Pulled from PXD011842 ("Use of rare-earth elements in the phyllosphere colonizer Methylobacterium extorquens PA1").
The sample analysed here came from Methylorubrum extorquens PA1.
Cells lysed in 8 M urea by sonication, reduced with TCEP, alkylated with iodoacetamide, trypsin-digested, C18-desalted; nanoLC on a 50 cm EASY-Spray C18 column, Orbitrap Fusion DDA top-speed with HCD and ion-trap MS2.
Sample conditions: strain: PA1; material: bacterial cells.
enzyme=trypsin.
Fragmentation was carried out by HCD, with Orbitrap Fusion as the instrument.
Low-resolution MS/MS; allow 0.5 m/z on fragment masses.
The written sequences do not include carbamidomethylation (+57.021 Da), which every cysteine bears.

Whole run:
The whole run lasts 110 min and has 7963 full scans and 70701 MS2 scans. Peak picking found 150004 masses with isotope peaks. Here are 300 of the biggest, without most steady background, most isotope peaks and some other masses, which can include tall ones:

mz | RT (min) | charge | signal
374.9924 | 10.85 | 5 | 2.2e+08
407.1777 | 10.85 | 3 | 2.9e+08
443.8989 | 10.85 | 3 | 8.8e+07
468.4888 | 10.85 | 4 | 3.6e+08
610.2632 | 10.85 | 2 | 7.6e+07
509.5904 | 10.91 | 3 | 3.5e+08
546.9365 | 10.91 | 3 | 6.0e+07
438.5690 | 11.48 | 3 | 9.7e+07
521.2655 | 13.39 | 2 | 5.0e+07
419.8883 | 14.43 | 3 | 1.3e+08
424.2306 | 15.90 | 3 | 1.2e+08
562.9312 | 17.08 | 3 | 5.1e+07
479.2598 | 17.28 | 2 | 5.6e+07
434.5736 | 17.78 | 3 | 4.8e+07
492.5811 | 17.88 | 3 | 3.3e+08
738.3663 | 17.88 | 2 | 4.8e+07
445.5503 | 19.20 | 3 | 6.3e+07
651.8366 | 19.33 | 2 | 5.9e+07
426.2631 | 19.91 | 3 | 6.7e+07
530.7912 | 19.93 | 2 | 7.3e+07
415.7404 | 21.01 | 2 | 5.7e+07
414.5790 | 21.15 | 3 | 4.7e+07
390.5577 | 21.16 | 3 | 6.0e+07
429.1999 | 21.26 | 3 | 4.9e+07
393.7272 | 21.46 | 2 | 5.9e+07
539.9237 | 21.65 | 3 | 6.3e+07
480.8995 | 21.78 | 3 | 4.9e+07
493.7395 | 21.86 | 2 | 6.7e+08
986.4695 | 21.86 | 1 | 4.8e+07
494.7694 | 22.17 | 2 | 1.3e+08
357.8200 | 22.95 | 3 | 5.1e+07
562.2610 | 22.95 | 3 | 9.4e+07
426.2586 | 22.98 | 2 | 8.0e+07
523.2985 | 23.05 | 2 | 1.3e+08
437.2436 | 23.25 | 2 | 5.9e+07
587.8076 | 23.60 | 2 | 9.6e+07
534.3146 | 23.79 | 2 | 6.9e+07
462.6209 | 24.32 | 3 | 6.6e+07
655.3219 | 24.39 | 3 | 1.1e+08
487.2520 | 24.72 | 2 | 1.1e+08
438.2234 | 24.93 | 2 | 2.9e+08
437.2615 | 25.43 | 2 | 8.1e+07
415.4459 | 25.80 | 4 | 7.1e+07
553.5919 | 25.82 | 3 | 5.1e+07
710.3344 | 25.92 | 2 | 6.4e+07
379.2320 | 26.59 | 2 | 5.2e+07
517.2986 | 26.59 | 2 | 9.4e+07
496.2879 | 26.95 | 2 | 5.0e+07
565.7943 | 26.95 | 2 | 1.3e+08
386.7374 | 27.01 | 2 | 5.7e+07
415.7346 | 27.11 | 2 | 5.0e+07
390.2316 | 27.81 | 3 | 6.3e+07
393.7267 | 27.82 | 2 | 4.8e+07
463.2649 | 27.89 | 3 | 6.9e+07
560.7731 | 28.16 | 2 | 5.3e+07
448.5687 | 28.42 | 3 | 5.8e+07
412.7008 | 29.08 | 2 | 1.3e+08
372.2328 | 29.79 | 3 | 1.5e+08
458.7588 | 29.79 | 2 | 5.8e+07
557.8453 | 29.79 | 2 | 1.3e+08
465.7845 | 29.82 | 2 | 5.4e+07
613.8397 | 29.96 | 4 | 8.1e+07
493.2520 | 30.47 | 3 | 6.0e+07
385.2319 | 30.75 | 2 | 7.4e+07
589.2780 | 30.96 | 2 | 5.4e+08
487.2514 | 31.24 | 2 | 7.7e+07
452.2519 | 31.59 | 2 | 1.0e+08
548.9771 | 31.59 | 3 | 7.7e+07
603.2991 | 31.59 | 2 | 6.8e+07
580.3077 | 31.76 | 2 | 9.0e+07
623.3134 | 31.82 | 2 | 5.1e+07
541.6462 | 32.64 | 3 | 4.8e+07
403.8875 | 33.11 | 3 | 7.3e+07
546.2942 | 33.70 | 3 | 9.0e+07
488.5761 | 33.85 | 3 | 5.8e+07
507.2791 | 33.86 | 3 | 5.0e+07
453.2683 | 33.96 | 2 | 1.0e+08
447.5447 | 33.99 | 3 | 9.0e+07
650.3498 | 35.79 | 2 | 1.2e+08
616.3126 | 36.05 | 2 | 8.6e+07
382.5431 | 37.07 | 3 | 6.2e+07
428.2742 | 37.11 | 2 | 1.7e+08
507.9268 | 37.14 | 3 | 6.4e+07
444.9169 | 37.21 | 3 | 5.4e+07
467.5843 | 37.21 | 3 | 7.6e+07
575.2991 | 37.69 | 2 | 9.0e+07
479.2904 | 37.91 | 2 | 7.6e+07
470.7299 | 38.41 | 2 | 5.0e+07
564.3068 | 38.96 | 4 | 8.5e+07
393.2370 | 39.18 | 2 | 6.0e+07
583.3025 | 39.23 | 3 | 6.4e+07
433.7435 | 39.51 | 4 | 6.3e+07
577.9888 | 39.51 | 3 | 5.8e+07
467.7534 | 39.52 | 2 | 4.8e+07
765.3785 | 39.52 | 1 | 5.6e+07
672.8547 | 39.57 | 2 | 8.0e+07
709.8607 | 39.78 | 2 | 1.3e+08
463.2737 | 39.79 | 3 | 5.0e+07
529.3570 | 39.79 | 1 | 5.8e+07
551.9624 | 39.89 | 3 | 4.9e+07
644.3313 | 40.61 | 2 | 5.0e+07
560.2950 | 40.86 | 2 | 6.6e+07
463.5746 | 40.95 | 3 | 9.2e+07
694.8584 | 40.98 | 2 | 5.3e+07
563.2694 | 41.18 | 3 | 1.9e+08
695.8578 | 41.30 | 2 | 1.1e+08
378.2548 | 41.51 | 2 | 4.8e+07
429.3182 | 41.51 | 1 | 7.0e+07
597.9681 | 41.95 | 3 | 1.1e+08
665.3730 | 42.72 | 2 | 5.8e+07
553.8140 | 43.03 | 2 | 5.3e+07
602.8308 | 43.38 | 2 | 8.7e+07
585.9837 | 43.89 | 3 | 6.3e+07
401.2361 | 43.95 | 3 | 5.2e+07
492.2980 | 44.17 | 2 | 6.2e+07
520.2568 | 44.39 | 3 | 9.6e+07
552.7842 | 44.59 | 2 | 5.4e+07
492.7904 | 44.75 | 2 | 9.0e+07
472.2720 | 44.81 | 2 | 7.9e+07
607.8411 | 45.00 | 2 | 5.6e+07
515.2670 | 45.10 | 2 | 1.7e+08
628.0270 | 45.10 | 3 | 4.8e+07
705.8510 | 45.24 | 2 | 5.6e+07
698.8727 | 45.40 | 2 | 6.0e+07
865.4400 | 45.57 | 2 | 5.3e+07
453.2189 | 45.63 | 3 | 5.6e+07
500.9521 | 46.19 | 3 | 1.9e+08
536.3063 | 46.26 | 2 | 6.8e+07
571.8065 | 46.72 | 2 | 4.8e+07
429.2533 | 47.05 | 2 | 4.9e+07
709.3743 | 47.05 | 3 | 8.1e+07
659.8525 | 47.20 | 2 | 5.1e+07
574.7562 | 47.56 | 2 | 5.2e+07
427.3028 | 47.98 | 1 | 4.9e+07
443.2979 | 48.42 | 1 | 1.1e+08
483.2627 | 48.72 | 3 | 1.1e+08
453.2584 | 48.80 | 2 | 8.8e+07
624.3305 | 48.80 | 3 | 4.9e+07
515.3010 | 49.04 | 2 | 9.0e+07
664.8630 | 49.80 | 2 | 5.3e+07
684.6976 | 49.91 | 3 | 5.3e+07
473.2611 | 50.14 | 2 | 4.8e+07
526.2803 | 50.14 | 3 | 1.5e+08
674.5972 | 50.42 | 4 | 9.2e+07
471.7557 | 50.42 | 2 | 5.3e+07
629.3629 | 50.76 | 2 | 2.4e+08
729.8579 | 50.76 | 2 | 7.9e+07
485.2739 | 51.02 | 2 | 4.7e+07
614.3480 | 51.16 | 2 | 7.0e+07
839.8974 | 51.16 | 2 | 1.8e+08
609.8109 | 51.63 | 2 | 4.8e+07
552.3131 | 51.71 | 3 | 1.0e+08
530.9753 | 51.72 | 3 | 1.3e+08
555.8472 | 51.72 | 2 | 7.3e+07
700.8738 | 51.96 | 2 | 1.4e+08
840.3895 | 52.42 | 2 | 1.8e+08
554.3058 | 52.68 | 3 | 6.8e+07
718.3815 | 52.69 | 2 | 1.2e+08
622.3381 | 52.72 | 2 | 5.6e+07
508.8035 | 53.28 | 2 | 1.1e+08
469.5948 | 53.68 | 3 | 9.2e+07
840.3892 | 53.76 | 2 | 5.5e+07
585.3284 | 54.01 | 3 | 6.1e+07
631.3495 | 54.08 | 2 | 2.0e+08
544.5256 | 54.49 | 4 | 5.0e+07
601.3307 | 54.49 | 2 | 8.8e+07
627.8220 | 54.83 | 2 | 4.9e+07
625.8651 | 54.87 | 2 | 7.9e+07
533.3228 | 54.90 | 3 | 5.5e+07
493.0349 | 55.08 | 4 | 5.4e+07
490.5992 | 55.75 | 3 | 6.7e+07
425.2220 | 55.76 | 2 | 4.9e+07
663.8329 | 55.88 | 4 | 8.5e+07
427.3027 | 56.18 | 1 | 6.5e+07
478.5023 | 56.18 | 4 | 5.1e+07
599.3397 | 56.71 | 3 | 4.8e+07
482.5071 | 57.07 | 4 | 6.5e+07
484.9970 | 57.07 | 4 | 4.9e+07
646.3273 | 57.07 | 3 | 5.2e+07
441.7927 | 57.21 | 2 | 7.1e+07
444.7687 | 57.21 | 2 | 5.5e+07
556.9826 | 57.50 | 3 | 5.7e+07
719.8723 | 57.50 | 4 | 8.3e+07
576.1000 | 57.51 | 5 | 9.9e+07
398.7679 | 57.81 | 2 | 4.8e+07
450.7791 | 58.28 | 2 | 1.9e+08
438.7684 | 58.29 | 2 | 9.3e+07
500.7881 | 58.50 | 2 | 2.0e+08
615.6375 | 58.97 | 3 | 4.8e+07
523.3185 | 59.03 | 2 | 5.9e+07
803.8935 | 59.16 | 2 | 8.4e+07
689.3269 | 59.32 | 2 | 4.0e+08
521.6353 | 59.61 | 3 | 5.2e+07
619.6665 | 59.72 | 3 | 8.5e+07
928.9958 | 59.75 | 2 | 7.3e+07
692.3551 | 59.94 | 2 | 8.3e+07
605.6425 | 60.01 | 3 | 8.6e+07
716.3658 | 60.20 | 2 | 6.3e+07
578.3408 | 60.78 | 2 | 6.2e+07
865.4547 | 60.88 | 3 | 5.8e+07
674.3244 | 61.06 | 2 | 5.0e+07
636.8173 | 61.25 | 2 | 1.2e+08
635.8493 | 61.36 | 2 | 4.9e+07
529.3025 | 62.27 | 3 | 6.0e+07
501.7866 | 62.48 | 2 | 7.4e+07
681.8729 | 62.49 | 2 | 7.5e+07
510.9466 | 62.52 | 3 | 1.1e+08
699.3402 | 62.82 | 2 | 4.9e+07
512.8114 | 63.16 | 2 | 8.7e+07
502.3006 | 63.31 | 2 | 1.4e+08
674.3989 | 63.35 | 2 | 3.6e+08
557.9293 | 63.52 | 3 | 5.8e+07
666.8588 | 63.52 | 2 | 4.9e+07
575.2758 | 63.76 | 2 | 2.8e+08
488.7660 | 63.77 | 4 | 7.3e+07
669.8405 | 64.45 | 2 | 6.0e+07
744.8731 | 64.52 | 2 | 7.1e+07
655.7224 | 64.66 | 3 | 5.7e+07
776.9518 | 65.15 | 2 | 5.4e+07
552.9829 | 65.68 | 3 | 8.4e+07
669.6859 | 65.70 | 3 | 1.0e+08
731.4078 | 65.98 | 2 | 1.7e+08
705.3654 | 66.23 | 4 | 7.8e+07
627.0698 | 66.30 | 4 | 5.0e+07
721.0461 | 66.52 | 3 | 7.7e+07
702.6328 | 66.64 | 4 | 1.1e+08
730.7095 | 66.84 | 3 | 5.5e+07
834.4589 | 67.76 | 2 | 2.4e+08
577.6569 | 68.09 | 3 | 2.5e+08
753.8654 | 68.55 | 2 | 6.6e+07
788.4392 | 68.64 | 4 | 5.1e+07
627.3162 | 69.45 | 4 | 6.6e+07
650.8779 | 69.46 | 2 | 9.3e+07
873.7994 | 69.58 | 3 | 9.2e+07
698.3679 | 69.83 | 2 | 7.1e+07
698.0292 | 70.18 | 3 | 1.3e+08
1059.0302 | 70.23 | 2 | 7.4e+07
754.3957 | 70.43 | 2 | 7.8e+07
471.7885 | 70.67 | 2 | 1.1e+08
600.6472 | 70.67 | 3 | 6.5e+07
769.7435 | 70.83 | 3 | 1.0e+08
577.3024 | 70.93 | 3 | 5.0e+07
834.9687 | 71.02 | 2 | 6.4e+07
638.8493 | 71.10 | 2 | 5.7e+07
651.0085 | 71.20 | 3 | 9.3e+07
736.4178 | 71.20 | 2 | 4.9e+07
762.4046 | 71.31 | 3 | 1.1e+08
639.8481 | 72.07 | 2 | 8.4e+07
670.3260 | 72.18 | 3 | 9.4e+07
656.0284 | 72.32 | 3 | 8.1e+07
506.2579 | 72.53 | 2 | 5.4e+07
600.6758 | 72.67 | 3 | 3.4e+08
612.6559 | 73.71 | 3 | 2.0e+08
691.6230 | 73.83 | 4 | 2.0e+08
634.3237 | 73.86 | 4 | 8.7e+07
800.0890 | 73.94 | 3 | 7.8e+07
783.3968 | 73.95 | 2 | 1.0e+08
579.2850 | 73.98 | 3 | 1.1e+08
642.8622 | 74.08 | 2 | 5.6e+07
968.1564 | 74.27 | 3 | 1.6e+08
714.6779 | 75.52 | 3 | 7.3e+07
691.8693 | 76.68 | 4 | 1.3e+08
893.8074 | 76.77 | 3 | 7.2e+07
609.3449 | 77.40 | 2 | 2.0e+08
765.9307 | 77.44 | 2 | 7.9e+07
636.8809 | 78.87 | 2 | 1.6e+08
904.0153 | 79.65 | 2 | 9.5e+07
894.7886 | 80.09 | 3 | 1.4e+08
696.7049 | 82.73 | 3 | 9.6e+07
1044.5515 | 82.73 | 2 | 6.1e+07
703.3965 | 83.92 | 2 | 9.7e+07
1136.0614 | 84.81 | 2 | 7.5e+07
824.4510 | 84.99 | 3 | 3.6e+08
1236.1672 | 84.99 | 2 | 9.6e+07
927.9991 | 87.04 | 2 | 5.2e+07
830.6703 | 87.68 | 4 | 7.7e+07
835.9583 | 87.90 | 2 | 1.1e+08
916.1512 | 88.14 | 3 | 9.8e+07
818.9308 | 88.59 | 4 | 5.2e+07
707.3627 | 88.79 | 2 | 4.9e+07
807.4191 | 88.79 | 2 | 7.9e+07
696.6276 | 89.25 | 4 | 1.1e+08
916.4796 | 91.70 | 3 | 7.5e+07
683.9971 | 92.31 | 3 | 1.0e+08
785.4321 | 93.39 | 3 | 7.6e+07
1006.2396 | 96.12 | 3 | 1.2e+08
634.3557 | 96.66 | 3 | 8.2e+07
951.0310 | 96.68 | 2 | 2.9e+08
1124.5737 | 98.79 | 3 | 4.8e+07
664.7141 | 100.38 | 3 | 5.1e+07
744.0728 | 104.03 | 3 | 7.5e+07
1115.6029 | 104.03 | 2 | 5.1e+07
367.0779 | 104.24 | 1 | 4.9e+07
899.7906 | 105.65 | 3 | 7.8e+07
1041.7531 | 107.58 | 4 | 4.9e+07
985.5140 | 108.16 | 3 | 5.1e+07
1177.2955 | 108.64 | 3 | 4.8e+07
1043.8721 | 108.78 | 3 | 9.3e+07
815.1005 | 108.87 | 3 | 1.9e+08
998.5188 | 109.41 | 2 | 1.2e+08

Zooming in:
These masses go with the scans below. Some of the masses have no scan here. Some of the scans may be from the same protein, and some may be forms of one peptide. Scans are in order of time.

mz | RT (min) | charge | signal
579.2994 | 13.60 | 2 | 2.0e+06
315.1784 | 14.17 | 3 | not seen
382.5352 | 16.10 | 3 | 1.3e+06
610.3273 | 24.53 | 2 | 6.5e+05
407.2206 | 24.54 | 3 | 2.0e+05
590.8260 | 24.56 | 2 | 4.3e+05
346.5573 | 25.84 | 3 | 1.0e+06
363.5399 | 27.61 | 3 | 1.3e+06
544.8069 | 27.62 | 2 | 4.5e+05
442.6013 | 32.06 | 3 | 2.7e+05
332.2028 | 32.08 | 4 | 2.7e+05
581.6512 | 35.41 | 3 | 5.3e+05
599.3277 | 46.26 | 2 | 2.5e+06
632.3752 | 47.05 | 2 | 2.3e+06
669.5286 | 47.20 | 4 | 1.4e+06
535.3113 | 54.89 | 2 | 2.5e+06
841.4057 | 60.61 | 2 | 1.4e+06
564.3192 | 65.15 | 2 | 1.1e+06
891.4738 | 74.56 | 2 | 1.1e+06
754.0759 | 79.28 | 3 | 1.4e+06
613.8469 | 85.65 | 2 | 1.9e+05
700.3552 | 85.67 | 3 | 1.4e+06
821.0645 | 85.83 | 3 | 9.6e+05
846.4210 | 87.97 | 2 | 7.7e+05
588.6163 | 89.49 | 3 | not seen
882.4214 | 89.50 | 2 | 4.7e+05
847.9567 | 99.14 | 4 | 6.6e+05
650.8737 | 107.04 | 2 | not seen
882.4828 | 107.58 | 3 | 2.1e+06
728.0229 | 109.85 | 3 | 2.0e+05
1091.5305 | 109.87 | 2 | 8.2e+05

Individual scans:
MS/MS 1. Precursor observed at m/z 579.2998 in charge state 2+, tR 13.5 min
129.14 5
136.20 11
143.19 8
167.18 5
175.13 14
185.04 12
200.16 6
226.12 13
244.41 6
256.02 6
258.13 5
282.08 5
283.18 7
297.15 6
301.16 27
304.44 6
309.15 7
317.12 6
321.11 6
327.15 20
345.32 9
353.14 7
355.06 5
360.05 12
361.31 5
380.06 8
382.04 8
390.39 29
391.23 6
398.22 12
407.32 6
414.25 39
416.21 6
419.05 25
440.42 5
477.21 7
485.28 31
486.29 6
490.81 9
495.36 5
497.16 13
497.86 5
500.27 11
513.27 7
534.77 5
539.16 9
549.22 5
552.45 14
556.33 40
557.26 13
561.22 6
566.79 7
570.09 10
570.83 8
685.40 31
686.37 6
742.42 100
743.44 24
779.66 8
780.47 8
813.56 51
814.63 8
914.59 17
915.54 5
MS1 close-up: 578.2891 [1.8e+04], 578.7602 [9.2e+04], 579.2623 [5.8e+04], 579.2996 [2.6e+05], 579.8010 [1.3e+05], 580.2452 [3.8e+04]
Interpretation: AATTAGEAAPAAR
Assignment confidence: almost certain
Peak identities: 143.19 = b2 | 175.13 = y1 | 226.12 = b3-18 | 327.15 = b4-18 | 345.32 = b4 | 398.22 = b5-18 | 407.32 = y9^2 | 414.25 = y4 | 416.21 = b5 | 485.28 = y5 | 486.29 = y5 13C | 556.33 = y6 | 557.26 = y6 13C | 685.40 = y7 | 686.37 = y7 13C | 742.42 = y8 | 743.44 = y8 13C | 813.56 = y9 | 814.63 = y9 13C | 914.59 = y10 | 915.54 = y10 13C

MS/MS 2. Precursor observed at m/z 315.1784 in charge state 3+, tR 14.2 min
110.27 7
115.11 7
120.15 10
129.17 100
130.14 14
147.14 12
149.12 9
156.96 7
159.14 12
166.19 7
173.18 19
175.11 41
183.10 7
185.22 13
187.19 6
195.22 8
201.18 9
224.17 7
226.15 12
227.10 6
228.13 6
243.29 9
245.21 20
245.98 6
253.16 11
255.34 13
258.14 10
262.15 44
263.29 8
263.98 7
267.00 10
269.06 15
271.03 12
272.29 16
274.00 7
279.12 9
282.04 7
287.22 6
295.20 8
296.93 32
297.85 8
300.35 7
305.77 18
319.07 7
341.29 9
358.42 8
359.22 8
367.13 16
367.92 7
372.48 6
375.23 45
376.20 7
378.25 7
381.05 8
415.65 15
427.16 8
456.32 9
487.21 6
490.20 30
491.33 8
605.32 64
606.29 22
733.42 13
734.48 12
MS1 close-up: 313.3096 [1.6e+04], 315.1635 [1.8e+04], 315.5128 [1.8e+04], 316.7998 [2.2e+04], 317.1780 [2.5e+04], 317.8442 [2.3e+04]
Interpretation: LPKDDISR
Assignment confidence: almost certain
Peak identities: 175.11 = y1 | 183.10 = a2 | 262.15 = y2 | 367.13 = y6^2 | 375.23 = y3 | 415.65 = y7^2 | 490.20 = y4 | 491.33 = y4 13C | 605.32 = y5 | 606.29 = y5 13C | 733.42 = y6

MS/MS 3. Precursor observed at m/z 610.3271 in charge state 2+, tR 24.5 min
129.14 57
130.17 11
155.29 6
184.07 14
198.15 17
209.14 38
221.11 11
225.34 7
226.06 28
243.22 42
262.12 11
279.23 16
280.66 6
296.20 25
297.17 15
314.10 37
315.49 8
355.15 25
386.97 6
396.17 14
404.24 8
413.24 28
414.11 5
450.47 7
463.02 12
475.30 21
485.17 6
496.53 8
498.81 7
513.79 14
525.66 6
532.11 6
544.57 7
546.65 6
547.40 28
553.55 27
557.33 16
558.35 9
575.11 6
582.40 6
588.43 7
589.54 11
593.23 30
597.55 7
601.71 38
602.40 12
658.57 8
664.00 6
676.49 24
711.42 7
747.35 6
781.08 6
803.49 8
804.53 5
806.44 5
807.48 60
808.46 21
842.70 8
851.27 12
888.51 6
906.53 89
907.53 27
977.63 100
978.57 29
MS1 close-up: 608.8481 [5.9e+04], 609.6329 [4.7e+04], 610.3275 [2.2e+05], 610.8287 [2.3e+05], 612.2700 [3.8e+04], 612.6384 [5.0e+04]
Interpretation: NKAVMETLASR
Assignment confidence: almost certain
Peak identities: 225.34 = b2-18 | 243.22 = b2 | 262.12 = y2 | 296.20 = b3-18 | 314.10 = b3 | 404.24 = y7^2 | 413.24 = b4 | 414.11 = b4 13C | 547.40 = y5 | 553.55 = y10^2 | 601.71 = precursor-18^2 | 658.57 = y6-18 | 676.49 = y6 | 807.48 = y7 | 808.46 = y7 13C | 888.51 = y8-18 | 906.53 = y8 | 907.53 = y8 13C | 977.63 = y9 | 978.57 = y9 13C

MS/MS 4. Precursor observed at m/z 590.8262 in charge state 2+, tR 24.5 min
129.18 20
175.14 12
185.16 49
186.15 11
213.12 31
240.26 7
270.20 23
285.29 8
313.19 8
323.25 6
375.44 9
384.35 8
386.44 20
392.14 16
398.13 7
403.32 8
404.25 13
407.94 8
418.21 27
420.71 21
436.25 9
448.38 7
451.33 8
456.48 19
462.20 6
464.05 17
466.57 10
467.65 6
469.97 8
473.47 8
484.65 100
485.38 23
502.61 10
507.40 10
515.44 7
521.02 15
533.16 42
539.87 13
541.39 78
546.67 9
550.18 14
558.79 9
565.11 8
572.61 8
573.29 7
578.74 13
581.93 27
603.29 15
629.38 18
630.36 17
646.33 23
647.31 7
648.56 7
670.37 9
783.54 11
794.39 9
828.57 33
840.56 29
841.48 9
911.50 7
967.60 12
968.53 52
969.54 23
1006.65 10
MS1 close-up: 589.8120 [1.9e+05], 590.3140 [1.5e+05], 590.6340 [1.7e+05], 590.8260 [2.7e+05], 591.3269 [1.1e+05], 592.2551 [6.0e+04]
Interpretation: VIGAGHLDAATR
Assignment confidence: almost certain
Peak identities: 175.14 = y1 | 185.16 = a2 | 213.12 = b2 | 270.20 = b3 | 313.19 = a4 | 323.25 = b4-18 | 398.13 = b5 | 418.21 = y4 | 420.71 = y8^2 | 456.48 = y9^2 | 484.65 = y10^2 | 533.16 = y5 | 541.39 = y11^2 | 581.93 = precursor-18^2 | 646.33 = y6 | 647.31 = y6 13C | 783.54 = y7 | 840.56 = y8 | 841.48 = y8 13C | 911.50 = y9 | 968.53 = y10 | 969.54 = y10 13C | 1006.65 = b11

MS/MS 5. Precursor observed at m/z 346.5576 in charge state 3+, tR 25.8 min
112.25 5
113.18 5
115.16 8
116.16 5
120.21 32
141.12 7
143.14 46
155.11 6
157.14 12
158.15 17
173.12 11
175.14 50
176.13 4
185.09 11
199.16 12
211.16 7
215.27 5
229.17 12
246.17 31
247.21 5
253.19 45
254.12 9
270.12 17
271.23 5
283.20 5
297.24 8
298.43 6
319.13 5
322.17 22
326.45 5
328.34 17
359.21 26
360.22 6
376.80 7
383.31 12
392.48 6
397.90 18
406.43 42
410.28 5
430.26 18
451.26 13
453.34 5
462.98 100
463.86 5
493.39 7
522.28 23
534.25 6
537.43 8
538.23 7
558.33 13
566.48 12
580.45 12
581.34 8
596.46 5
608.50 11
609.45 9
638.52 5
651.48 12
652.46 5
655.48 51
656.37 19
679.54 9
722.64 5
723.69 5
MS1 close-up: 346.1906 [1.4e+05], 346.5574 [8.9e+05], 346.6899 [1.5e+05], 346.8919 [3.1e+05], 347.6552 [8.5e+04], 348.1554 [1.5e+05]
Interpretation: LLRPGAAIAR
Assignment confidence: almost certain
Peak identities: 157.14 = y1-18 | 158.15 = y1-17 | 175.14 = y1 | 199.16 = a2 | 229.17 = y2-17 | 246.17 = y2 | 328.34 = y7^2 | 359.21 = y3 | 360.22 = y3 13C | 383.31 = b3 | 406.43 = y8^2 | 430.26 = y4 | 462.98 = y9^2 | 537.43 = b5 | 558.33 = y6 | 608.50 = b6 | 655.48 = y7 | 656.37 = y7 13C | 679.54 = b7

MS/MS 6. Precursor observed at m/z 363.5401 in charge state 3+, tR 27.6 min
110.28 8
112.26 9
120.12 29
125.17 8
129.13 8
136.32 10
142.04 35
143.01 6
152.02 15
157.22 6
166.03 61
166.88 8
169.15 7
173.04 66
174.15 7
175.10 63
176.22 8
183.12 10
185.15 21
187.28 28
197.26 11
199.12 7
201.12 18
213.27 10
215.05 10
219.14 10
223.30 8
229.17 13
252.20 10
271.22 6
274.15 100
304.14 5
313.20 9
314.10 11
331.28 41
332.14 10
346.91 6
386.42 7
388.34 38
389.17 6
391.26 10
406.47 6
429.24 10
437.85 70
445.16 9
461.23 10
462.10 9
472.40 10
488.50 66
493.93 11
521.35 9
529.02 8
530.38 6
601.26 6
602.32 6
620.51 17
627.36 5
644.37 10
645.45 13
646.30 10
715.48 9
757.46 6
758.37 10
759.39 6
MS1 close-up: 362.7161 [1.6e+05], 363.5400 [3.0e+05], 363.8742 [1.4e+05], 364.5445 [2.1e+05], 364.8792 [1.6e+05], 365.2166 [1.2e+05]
Interpretation: LTVLDTDRR
Assignment confidence: almost certain
Peak identities: 166.03 = y2^2 | 175.10 = y1 | 215.05 = b2 | 274.15 = y4^2 | 313.20 = y2-18 or b6-18^2 | 314.10 = b3 | 331.28 = y2 | 388.34 = y6^2 | 437.85 = y7^2 | 488.50 = y8^2 | 757.46 = y6-18 | 758.37 = b7 | 759.39 = b7 13C

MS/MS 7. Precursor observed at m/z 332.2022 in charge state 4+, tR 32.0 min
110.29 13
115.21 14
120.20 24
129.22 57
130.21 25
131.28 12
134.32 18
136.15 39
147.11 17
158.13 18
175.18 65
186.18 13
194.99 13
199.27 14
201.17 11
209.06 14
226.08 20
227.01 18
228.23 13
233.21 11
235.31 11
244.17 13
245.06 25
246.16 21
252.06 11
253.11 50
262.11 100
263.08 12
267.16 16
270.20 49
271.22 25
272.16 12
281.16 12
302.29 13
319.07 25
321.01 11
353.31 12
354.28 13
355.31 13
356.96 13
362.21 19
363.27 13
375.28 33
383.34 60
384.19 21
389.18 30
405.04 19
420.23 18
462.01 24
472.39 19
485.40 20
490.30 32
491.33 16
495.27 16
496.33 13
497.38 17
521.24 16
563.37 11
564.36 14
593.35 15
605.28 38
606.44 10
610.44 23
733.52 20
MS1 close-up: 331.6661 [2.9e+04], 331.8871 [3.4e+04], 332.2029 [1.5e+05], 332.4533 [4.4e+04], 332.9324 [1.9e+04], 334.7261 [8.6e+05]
Compared with scan 2, this peptide measures about 382.27 Da heavier. Shared peaks include scan 2's y1, y2, y3, y4, y5 and y6.
Interpretation: ILRLPKDDISR
Assignment confidence: almost certain
Peak identities: 158.13 = y1-17 | 175.18 = y1 | 244.17 = y2-18 | 262.11 = y2 | 375.28 = y3 | 383.34 = b3 | 384.19 = b3 13C | 472.39 = y8^2 or y4-18 | 490.30 = y4 | 605.28 = y5 | 606.44 = y5 13C | 733.52 = y6

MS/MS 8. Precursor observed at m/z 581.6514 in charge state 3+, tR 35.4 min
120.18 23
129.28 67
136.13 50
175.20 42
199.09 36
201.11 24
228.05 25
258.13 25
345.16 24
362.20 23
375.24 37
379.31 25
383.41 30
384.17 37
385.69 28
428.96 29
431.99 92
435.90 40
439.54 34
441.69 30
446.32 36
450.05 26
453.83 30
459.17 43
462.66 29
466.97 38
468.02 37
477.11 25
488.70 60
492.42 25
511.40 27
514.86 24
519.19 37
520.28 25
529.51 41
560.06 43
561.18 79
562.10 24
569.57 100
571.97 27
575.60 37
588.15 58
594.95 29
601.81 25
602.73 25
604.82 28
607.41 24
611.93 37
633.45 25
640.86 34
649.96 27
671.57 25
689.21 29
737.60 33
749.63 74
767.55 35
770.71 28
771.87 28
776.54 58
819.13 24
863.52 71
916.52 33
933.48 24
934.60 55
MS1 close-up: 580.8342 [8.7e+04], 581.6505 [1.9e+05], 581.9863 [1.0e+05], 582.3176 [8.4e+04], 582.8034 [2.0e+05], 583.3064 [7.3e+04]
Interpretation: RIDLAPTLSSKDAAER
Assignment confidence: almost certain
Peak identities: 129.28 = a1 | 175.20 = y1 | 375.24 = y3 | 446.32 = y4 | 453.83 = y13^3 | 488.70 = y9^2 | 588.15 = y11^2 | 737.60 = y14^2 | 767.55 = b7 | 776.54 = y7 | 863.52 = y8

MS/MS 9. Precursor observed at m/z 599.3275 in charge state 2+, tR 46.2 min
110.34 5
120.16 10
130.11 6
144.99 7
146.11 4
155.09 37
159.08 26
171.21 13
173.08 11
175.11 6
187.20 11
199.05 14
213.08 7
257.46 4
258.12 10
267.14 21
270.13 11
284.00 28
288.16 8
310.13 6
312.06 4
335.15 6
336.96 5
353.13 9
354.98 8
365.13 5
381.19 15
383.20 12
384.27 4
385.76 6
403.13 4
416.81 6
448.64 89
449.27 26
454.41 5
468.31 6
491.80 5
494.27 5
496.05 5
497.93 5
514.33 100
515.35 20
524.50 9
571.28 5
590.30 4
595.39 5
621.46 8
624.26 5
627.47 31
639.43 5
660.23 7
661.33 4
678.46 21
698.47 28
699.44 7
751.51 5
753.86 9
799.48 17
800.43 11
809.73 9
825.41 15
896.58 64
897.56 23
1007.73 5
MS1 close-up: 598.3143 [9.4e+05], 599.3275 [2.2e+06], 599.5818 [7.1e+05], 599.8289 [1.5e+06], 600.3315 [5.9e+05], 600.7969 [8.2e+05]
Interpretation: ATEPTALPLER
Assignment confidence: almost certain
Peak identities: 155.09 = b2-18 | 173.08 = b2 | 175.11 = y1 | 381.19 = b4-18 | 448.64 = y8^2 | 514.33 = y4 | 515.35 = y4 13C | 571.28 = b6 | 627.47 = y5 | 698.47 = y6 | 699.44 = y6 13C | 799.48 = y7 | 896.58 = y8 | 897.56 = y8 13C | 1007.73 = y9-18

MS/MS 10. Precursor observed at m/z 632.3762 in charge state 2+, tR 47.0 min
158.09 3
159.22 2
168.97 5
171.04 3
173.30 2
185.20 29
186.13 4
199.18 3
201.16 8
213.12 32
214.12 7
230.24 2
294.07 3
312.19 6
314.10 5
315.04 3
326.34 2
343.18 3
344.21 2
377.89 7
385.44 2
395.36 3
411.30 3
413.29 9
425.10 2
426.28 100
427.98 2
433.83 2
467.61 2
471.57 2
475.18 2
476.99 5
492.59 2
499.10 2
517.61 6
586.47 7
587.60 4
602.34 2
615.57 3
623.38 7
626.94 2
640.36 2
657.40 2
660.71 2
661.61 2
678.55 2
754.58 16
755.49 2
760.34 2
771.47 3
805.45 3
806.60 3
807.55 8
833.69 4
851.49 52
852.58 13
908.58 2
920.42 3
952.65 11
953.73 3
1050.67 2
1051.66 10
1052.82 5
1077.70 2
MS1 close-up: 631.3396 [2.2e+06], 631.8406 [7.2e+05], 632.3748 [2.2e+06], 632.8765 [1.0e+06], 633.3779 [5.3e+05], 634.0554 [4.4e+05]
Interpretation: IVVTPPAPGSVAR
Assignment confidence: almost certain
Peak identities: 158.09 = y1-17 | 185.20 = a2 | 213.12 = b2 | 312.19 = b3 | 377.89 = y8^2 | 395.36 = b4-18 | 413.29 = b4 | 426.28 = y9^2 | 476.99 = y10^2 | 586.47 = y6 | 623.38 = precursor-18^2 | 657.40 = y7 | 754.58 = y8 | 755.49 = y8 13C | 851.49 = y9 | 852.58 = y9 13C | 952.65 = y10 | 953.73 = y10 13C | 1051.66 = y11 | 1052.82 = y11 13C

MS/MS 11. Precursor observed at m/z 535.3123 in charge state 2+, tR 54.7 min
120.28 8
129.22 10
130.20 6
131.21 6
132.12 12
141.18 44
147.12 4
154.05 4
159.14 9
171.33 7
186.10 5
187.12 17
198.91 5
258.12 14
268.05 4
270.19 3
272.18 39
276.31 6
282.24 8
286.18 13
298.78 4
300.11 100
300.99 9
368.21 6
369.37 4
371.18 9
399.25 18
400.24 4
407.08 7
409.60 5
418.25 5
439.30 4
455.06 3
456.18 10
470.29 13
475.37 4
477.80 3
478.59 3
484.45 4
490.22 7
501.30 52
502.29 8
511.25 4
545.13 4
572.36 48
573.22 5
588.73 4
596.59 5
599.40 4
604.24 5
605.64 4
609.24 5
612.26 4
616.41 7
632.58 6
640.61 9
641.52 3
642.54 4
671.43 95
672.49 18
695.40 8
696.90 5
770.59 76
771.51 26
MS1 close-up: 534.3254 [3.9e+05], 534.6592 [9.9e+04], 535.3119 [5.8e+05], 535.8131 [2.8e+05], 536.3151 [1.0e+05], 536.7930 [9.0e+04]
Interpretation: LWVVAPGATR
Assignment confidence: almost certain
Peak identities: 159.14 = imm(W) | 258.12 = y2-18 | 272.18 = a2 | 276.31 = y2 | 282.24 = b2-18 | 300.11 = b2 | 371.18 = a3 | 399.25 = b3 | 400.24 = b3 13C | 470.29 = a4 | 501.30 = y5 | 502.29 = y5 13C | 572.36 = y6 | 573.22 = y6 13C | 671.43 = y7 | 672.49 = y7 13C | 770.59 = y8 | 771.51 = y8 13C

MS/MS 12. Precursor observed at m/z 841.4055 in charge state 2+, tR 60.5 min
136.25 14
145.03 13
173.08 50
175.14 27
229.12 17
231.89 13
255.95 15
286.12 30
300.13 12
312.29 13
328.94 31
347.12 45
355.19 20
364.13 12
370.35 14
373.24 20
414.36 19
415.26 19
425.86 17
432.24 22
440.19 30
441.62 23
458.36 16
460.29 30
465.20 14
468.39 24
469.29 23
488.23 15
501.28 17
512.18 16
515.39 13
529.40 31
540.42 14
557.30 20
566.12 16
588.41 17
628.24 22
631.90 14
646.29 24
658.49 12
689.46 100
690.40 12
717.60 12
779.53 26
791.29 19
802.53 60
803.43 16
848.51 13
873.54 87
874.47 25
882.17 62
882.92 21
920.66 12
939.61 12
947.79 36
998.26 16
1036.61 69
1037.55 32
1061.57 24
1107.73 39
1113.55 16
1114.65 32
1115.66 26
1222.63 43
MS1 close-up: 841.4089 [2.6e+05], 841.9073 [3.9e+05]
Interpretation: SGSDLDAYAITQGVER
Assignment confidence: almost certain
Peak identities: 136.25 = imm(Y) | 145.03 = b2 | 175.14 = y1 | 347.12 = b4 | 432.24 = a5 | 460.29 = b5 or y4 | 557.30 = b6-18 | 588.41 = y5 | 628.24 = b7-18 | 646.29 = b7 | 689.46 = y6 | 690.40 = y6 13C | 791.29 = b8-18 | 802.53 = y7 | 803.43 = y7 13C | 873.54 = y8 | 874.47 = y8 13C | 1036.61 = y9 | 1037.55 = y9 13C | 1107.73 = y10 | 1222.63 = y11

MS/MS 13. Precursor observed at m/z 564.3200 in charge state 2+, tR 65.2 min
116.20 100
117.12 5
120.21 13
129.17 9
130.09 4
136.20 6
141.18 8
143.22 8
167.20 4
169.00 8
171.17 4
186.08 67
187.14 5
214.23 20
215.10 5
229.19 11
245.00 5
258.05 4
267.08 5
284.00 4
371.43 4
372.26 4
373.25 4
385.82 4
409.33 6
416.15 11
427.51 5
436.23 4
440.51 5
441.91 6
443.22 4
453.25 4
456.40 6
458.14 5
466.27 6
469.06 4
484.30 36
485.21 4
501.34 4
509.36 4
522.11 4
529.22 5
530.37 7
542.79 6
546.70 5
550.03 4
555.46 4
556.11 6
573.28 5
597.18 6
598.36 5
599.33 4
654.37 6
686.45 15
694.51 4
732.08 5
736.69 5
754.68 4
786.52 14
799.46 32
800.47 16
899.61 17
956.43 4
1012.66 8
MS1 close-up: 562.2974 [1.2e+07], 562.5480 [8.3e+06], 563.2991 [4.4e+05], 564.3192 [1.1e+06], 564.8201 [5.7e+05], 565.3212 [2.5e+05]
Interpretation: NVSDIKEILP
Assignment confidence: almost certain
Peak identities: 116.20 = y1 | 186.08 = a2 | 214.23 = b2 | 229.19 = y2 | 416.15 = b4 | 501.34 = a5 | 555.46 = precursor-18^2 | 694.51 = y6-18 | 786.52 = b7 | 899.61 = b8 | 1012.66 = b9

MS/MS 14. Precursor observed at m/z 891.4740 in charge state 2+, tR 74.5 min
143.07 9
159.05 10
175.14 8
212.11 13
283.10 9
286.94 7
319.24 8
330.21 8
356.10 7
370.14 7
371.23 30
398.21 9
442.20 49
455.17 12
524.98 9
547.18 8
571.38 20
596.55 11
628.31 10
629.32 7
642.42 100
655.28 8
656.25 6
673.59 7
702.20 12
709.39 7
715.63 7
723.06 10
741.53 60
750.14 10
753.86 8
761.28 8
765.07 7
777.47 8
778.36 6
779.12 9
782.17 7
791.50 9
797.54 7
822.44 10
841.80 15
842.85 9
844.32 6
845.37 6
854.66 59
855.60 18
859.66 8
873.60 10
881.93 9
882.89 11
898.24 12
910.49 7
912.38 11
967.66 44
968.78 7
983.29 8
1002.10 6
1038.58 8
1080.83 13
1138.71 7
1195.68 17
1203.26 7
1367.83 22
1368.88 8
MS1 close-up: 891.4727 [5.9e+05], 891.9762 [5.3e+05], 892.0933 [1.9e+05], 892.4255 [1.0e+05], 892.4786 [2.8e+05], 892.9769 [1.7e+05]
Interpretation: AASANGDDLLLVAEAPVR
Assignment confidence: almost certain
Peak identities: 143.07 = b2 | 175.14 = y1 | 212.11 = b3-18 | 283.10 = b4-18 | 371.23 = y3 | 398.21 = b5-17 | 442.20 = y4 | 455.17 = b6-17 | 571.38 = y5 | 642.42 = y6 | 702.20 = b8 | 741.53 = y7 | 797.54 = b9-18 | 854.66 = y8 | 855.60 = y8 13C | 910.49 = b10-18 | 967.66 = y9 | 968.78 = y9 13C | 1080.83 = y10 | 1195.68 = y11 | 1367.83 = y13 | 1368.88 = y13 13C

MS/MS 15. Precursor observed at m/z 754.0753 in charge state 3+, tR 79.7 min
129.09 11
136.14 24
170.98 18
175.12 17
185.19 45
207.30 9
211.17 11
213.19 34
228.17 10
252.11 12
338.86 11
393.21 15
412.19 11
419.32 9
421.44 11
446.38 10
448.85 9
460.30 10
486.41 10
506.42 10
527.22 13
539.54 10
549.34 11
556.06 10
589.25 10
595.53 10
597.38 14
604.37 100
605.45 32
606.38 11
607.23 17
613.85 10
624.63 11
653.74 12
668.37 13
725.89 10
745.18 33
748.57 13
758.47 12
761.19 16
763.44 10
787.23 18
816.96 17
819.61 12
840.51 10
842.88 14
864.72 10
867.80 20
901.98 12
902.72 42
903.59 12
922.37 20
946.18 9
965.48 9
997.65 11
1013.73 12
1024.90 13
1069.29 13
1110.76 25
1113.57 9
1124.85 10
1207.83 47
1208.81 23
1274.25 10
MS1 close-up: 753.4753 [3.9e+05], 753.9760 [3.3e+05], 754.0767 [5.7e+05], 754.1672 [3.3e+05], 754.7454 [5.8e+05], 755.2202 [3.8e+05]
Interpretation: IVAGDAPASASLPPAALDAFHLR
Assignment confidence: highly likely
Peak identities: 175.12 = y1 | 185.19 = a2 | 213.19 = b2 | 527.22 = b6 or b12^2 | 556.06 = y10^2 | 604.37 = y11^2 | 624.63 = b14^2 | 758.47 = y6 | 867.80 = y17^2 | 902.72 = y18^2 | 1013.73 = y9 | 1024.90 = y21^2 | 1110.76 = y10 | 1207.83 = y11 | 1208.81 = y11 13C

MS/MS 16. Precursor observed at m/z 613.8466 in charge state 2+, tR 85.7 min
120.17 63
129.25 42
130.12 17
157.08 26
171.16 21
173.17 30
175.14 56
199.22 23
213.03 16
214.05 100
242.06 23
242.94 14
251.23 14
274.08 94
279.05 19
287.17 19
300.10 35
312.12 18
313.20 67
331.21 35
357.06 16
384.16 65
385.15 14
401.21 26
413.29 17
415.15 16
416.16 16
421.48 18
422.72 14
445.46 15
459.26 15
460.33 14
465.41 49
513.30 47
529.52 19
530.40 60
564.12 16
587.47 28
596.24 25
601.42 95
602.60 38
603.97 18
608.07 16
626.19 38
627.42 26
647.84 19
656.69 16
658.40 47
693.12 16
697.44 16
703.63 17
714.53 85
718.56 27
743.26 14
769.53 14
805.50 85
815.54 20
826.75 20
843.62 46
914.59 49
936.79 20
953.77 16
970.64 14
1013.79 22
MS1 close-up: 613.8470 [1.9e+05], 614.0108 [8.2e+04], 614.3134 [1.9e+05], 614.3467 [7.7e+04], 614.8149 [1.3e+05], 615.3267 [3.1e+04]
Interpretation: (+43.01)-AVVAELAAQGVR
Assignment confidence: highly likely
Peak identities: 157.08 = y1-18 | 175.14 = y1 | 214.05 = b2 | 274.08 = y2 | 313.20 = b3 | 331.21 = y3 | 384.16 = b4 | 385.15 = b4 13C | 459.26 = y4 | 513.30 = b5 | 530.40 = y5 | 601.42 = y6 | 602.60 = y6 13C | 626.19 = b6 | 697.44 = b7 | 714.53 = y7 | 843.62 = y8 | 914.59 = y9 | 1013.79 = y10

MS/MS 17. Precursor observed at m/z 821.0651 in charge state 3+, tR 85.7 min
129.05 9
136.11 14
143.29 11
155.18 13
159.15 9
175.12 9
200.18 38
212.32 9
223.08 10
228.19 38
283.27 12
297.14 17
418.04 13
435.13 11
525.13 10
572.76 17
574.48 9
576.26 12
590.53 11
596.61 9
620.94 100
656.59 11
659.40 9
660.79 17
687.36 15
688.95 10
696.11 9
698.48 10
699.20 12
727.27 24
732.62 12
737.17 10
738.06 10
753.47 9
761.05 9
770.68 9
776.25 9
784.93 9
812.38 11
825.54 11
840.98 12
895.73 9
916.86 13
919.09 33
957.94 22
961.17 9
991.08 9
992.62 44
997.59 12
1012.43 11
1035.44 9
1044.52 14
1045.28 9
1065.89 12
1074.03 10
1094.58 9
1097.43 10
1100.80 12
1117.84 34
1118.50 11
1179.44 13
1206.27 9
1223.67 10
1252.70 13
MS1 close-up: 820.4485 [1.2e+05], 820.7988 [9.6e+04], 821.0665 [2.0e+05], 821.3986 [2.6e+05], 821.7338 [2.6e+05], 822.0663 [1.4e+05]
Interpretation: NLSYFGVDLDQVLQHQGEDGAR
Assignment confidence: almost certain
Peak identities: 136.11 = imm(Y) | 175.12 = y1 | 200.18 = a2 | 228.19 = b2 | 727.27 = y13^2 | 732.62 = y7 | 840.98 = y15^2 | 919.09 = y17^2 | 957.94 = b17^2 | 992.62 = y18^2 | 997.59 = y9 | 1074.03 = y19^2 | 1117.84 = y20^2 | 1252.70 = b11

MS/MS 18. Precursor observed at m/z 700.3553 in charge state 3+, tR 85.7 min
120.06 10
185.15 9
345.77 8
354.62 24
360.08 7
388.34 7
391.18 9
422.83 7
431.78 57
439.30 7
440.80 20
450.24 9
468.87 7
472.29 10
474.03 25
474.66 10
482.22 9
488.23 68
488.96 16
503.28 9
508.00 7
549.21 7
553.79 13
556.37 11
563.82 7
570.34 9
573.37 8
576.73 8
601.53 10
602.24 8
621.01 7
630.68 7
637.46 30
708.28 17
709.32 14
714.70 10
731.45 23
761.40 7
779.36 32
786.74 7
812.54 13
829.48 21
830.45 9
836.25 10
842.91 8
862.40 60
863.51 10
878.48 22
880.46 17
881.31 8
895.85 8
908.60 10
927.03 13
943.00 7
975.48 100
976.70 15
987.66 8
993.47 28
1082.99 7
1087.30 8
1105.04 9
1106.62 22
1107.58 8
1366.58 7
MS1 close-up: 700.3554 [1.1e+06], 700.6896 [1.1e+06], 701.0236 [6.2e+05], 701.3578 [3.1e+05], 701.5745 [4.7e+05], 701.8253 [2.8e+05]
Interpretation: HVGDLDAATLMPFNELVEK
Assignment confidence: almost certain
Peak identities: 120.06 = imm(F) | 354.62 = b7^2 | 391.18 = b4-18 | 431.78 = b9-18^2 | 440.80 = b9^2 | 488.23 = y4 | 553.79 = y9^2 or b11-18^2 | 601.53 = y10-18^2 | 637.46 = b6 | 708.28 = b7 | 731.45 = y6 | 761.40 = b8-18 | 779.36 = b8 | 878.48 = y7 | 880.46 = b9 | 881.31 = b9 13C | 975.48 = y8 | 993.47 = b10 | 1106.62 = y9 | 1107.58 = y9 13C

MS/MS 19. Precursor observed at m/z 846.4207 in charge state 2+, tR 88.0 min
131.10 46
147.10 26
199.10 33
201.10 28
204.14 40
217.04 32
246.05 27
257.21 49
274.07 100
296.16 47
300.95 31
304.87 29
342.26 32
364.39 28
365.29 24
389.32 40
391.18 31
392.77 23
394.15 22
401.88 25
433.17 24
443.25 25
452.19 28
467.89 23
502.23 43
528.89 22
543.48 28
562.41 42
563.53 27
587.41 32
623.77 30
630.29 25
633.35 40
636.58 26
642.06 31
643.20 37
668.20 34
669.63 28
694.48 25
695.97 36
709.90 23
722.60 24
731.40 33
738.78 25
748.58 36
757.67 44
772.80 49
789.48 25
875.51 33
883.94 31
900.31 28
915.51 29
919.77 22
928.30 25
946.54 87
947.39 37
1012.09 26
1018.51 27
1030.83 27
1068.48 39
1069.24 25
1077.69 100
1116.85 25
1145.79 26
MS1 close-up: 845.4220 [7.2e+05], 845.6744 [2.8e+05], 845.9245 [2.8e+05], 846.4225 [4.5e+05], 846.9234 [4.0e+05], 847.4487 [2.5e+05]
Interpretation: LCLDLMAEALETQGK
Assignment confidence: almost certain
Peak identities: 147.10 = y1 | 204.14 = y2 | 246.05 = a2 | 274.07 = b2 | 433.17 = y4 | 502.23 = b4 | 562.41 = y5 | 709.90 = y13^2 | 875.51 = y8 | 946.54 = y9 | 947.39 = y9 13C | 1077.69 = y10

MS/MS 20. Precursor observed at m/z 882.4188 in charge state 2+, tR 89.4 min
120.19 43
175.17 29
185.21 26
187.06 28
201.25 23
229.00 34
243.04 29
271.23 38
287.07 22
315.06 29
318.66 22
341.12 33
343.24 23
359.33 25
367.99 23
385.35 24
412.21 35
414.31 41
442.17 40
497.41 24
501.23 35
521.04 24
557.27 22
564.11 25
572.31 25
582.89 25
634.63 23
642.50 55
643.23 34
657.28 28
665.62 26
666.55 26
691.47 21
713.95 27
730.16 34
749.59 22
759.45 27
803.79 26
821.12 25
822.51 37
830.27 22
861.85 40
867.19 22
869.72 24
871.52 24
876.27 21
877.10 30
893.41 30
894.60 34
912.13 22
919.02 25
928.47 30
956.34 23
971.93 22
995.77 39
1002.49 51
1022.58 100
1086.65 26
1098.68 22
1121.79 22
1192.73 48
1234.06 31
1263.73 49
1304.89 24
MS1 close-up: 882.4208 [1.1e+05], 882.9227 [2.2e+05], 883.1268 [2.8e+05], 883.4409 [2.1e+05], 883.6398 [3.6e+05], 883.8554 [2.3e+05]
Interpretation: DAGGEAAAVEAGVWAFSR
Assignment confidence: almost certain
Peak identities: 120.19 = imm(F) | 175.17 = y1 | 187.06 = b2 | 412.21 = b5-18 | 501.23 = b6 | 572.31 = b7 | 643.23 = b8 | 822.51 = y7 | 871.52 = b10 | 893.41 = y8 | 1022.58 = y9 | 1098.68 = b13 | 1121.79 = y10 | 1192.73 = y11 | 1263.73 = y12

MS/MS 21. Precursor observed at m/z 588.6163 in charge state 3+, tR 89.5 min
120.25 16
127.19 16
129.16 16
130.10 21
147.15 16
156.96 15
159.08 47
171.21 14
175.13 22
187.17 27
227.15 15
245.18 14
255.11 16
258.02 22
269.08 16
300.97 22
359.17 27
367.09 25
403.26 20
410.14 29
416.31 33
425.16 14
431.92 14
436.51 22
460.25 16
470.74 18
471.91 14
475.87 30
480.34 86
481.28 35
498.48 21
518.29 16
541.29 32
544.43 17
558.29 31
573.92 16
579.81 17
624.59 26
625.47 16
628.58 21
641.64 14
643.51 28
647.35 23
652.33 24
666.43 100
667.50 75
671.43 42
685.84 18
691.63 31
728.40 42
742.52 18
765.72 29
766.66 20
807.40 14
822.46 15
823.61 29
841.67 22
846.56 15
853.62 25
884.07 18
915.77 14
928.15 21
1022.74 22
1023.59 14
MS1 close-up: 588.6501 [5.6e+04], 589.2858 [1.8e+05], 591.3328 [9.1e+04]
Same neutral mass as scan 20, at another charge and at about the same time. Recurring here: that scan's b2, y1 and y7.
Interpretation: DAGGEAAAVEAGVWAFSR
Assignment confidence: almost certain
Peak identities: 120.25 = imm(F) | 159.08 = imm(W) | 175.13 = y1 | 187.17 = b2 | 245.18 = y2-17 | 436.51 = b10^2 | 480.34 = y4 | 481.28 = y4 13C | 666.43 = y5 | 822.46 = y7

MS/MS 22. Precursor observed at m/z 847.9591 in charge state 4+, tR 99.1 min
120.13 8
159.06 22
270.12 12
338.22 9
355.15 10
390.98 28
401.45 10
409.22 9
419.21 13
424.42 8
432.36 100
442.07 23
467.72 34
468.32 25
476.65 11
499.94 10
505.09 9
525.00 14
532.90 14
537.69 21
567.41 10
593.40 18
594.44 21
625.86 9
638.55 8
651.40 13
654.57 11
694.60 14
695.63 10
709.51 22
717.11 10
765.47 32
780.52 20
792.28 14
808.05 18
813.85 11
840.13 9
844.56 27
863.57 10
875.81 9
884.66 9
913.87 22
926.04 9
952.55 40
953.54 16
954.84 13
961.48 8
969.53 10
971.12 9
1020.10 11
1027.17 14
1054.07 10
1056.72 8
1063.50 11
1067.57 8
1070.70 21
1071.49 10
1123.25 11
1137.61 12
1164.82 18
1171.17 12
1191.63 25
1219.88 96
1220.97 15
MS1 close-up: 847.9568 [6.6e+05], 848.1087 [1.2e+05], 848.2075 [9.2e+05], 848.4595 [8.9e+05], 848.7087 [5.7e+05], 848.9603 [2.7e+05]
Interpretation: LRPSLAAATAPDTADLGPGHLLLEGWATALAYR
Assignment confidence: almost certain
Peak identities: 159.06 = imm(W) | 338.22 = y2 | 390.98 = b8^2 | 409.22 = y3 | 432.36 = b9-18^2 | 567.41 = b5 | 593.40 = y5 | 625.86 = y11^2 | 638.55 = b6 or b20^3 | 709.51 = b7 | 765.47 = y7 | 780.52 = b8 | 863.57 = b9-18 | 884.66 = y16^2 | 952.55 = b10 | 953.54 = b10 13C | 969.53 = y18^2 | 1027.17 = y19^2 | 1137.61 = y10 | 1164.82 = b12 | 1219.88 = b25^2

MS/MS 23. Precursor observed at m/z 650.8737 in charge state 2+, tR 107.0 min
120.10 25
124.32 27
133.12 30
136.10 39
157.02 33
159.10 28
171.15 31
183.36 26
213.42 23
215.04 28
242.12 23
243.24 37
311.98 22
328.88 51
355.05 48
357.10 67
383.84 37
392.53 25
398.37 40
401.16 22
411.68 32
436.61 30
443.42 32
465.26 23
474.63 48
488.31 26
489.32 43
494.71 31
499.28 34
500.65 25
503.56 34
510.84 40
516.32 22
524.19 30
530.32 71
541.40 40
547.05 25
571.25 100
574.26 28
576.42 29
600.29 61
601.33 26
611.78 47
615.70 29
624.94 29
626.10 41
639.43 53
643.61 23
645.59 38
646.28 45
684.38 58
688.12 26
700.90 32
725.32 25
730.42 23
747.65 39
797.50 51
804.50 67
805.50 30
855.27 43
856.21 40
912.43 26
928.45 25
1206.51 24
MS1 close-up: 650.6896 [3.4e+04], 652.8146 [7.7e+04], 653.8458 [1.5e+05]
Interpretation: (+43.01)-ILQVGFGPLSAR
Assignment confidence: highly likely
Peak identities: 120.10 = imm(F) | 157.02 = b1 | 242.12 = a2 | 398.37 = b3 | 516.32 = y10^2 | 600.29 = y6 | 601.33 = y6 13C | 730.42 = y7-17 or a7 | 747.65 = y7 | 804.50 = y8 | 805.50 = y8 13C

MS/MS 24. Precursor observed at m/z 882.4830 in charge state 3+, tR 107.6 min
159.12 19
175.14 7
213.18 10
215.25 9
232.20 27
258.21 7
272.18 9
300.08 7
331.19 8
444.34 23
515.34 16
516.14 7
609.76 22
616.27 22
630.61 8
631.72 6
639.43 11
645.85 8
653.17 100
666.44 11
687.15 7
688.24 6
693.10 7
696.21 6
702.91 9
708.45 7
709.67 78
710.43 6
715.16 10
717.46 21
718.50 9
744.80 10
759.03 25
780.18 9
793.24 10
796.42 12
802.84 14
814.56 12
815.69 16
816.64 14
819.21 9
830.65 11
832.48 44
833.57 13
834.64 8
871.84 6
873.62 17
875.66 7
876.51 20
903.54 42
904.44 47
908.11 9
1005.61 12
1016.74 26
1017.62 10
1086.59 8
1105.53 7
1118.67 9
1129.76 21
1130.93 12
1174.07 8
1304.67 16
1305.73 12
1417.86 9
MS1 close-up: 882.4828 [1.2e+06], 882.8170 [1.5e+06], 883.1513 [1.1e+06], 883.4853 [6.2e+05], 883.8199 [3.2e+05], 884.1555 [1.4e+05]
Interpretation: WIAADHPELAAELVLLADTTALVGR
Assignment confidence: almost certain
Peak identities: 159.12 = imm(W) | 175.14 = y1 | 215.25 = y2-17 | 232.20 = y2 | 258.21 = y5^2 | 272.18 = a2 | 300.08 = b2 | 331.19 = y3 | 444.34 = y4 | 515.34 = y5 | 653.17 = b12^2 | 709.67 = b13^2 | 717.46 = y7 | 718.50 = y7 13C | 759.03 = b14^2 | 814.56 = y8-18 or y24-18^3 | 815.69 = b15^2 | 832.48 = y8 | 833.57 = y8 13C | 871.84 = b16^2 | 876.51 = precursor-18^3 | 903.54 = y9 | 1005.61 = a9 | 1016.74 = y10 | 1017.62 = y10 13C | 1086.59 = b10-18 | 1129.76 = y11 | 1130.93 = y11 13C | 1174.07 = y23^2 | 1304.67 = b12 | 1305.73 = b12 13C | 1417.86 = b13

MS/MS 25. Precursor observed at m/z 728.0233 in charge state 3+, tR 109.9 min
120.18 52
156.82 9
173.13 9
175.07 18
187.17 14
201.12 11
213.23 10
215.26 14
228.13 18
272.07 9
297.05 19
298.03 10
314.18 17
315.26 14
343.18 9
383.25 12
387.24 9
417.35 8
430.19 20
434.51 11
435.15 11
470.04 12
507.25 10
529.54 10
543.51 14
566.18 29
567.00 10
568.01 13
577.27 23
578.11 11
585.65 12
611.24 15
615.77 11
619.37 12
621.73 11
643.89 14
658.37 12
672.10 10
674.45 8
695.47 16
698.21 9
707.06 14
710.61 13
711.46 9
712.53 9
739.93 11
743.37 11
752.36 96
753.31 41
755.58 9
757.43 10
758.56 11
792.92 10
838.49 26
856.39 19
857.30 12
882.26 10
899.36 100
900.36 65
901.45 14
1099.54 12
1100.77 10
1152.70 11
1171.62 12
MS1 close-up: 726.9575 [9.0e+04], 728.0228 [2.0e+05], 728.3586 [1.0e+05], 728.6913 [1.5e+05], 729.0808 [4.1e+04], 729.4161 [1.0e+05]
Interpretation: ITGDGVDVVLNSLFGEMMER
Assignment confidence: almost certain
Peak identities: 120.18 = imm(F) | 175.07 = y1 | 187.17 = a2 | 215.26 = b2 | 272.07 = b3 | 387.24 = b4 | 435.15 = y3 | 566.18 = y4 | 567.00 = y4 13C | 658.37 = b7 | 695.47 = y5 | 707.06 = b14-18^2 | 752.36 = y6 | 753.31 = y6 13C | 757.43 = b8 | 838.49 = b9-18 | 856.39 = b9 | 857.30 = b9 13C | 899.36 = y7 | 900.36 = y7 13C | 1099.54 = y9

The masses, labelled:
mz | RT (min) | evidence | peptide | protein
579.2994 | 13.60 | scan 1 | AATTAGEAAPAAR | SDR family NAD(P)-dependent oxidoreductase (A0AAX3WK37)
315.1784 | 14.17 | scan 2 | LPKDDISR | SDR family NAD(P)-dependent oxidoreductase (A0AAX3WK37)
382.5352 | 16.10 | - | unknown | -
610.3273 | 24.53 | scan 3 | NKAVMETLASR | SDR family NAD(P)-dependent oxidoreductase (A0AAX3WK37)
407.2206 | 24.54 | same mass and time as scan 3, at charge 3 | NKAVMETLASR | SDR family NAD(P)-dependent oxidoreductase (A0AAX3WK37)
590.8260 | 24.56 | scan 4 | VIGAGHLDAATR | SDR family NAD(P)-dependent oxidoreductase (A0AAX3WK37)
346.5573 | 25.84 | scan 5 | LLRPGAAIAR | SDR family NAD(P)-dependent oxidoreductase (A0AAX3WK37)
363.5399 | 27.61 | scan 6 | LTVLDTDRR | SDR family NAD(P)-dependent oxidoreductase (A0AAX3WK37)
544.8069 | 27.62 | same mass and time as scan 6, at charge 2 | LTVLDTDRR | SDR family NAD(P)-dependent oxidoreductase (A0AAX3WK37)
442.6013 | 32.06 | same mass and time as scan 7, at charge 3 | ILRLPKDDISR | SDR family NAD(P)-dependent oxidoreductase (A0AAX3WK37)
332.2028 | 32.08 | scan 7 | ILRLPKDDISR | SDR family NAD(P)-dependent oxidoreductase (A0AAX3WK37)
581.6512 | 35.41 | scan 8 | RIDLAPTLSSKDAAER | SDR family NAD(P)-dependent oxidoreductase (A0AAX3WK37)
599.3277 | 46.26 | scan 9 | ATEPTALPLER | SDR family NAD(P)-dependent oxidoreductase (A0AAX3WK37)
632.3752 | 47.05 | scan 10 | IVVTPPAPGSVAR | SDR family NAD(P)-dependent oxidoreductase (A0AAX3WK37)
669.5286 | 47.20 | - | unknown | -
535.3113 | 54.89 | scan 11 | LWVVAPGATR | SDR family NAD(P)-dependent oxidoreductase (A0AAX3WK37)
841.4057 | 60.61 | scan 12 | SGSDLDAYAITQGVER | SDR family NAD(P)-dependent oxidoreductase (A0AAX3WK37)
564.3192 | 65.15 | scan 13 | NVSDIKEILP | SDR family NAD(P)-dependent oxidoreductase (A0AAX3WK37)
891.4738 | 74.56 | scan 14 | AASANGDDLLLVAEAPVR | SDR family NAD(P)-dependent oxidoreductase (A0AAX3WK37)
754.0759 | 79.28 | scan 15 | IVAGDAPASASLPPAALDAFHLR | SDR family NAD(P)-dependent oxidoreductase (A0AAX3WK37)
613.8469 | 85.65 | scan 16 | (+43.01)-AVVAELAAQGVR | SDR family NAD(P)-dependent oxidoreductase (A0AAX3WK37)
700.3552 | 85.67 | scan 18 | HVGDLDAATLMPFNELVEK | SDR family NAD(P)-dependent oxidoreductase (A0AAX3WK37)
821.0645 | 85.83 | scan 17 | NLSYFGVDLDQVLQHQGEDGAR | SDR family NAD(P)-dependent oxidoreductase (A0AAX3WK37)
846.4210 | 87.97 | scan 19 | LCLDLMAEALETQGK | SDR family NAD(P)-dependent oxidoreductase (A0AAX3WK37)
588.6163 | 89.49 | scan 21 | DAGGEAAAVEAGVWAFSR | SDR family NAD(P)-dependent oxidoreductase (A0AAX3WK37)
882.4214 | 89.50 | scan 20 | DAGGEAAAVEAGVWAFSR | SDR family NAD(P)-dependent oxidoreductase (A0AAX3WK37)
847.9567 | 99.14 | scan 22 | LRPSLAAATAPDTADLGPGHLLLEGWATALAYR | SDR family NAD(P)-dependent oxidoreductase (A0AAX3WK37)
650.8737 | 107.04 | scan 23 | (+43.01)-ILQVGFGPLSAR | SDR family NAD(P)-dependent oxidoreductase (A0AAX3WK37)
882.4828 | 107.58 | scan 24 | WIAADHPELAAELVLLADTTALVGR | SDR family NAD(P)-dependent oxidoreductase (A0AAX3WK37)
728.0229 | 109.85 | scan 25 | ITGDGVDVVLNSLFGEMMER | SDR family NAD(P)-dependent oxidoreductase (A0AAX3WK37)
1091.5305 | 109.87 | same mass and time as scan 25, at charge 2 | ITGDGVDVVLNSLFGEMMER | SDR family NAD(P)-dependent oxidoreductase (A0AAX3WK37)

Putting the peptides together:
- Scans 1, 2, 3, 4, 5, 6, 7, 8, 9, 10, 11, 12, 13, 14, 15, 16, 17, 18, 19, 20, 21, 22, 23, 24 and 25: 24 peptides of SDR family NAD(P)-dependent oxidoreductase (KEC54_10655, A0AAX3WK37, Methylorubrum extorquens). These scans cover residues 1110-1119, 1161-1187, 1195-1227, 1289-1336, 1366-1377, 1389-1397, 1511-1528, 1625-1652, 1665-1680, 1711-1723, 1926-1945, 1978-1999, 2042-2054, 2108-2119, 2178-2189, 2252-2262, 2272-2286, 2361-2371 and 2440-2468 of its 2468 residues.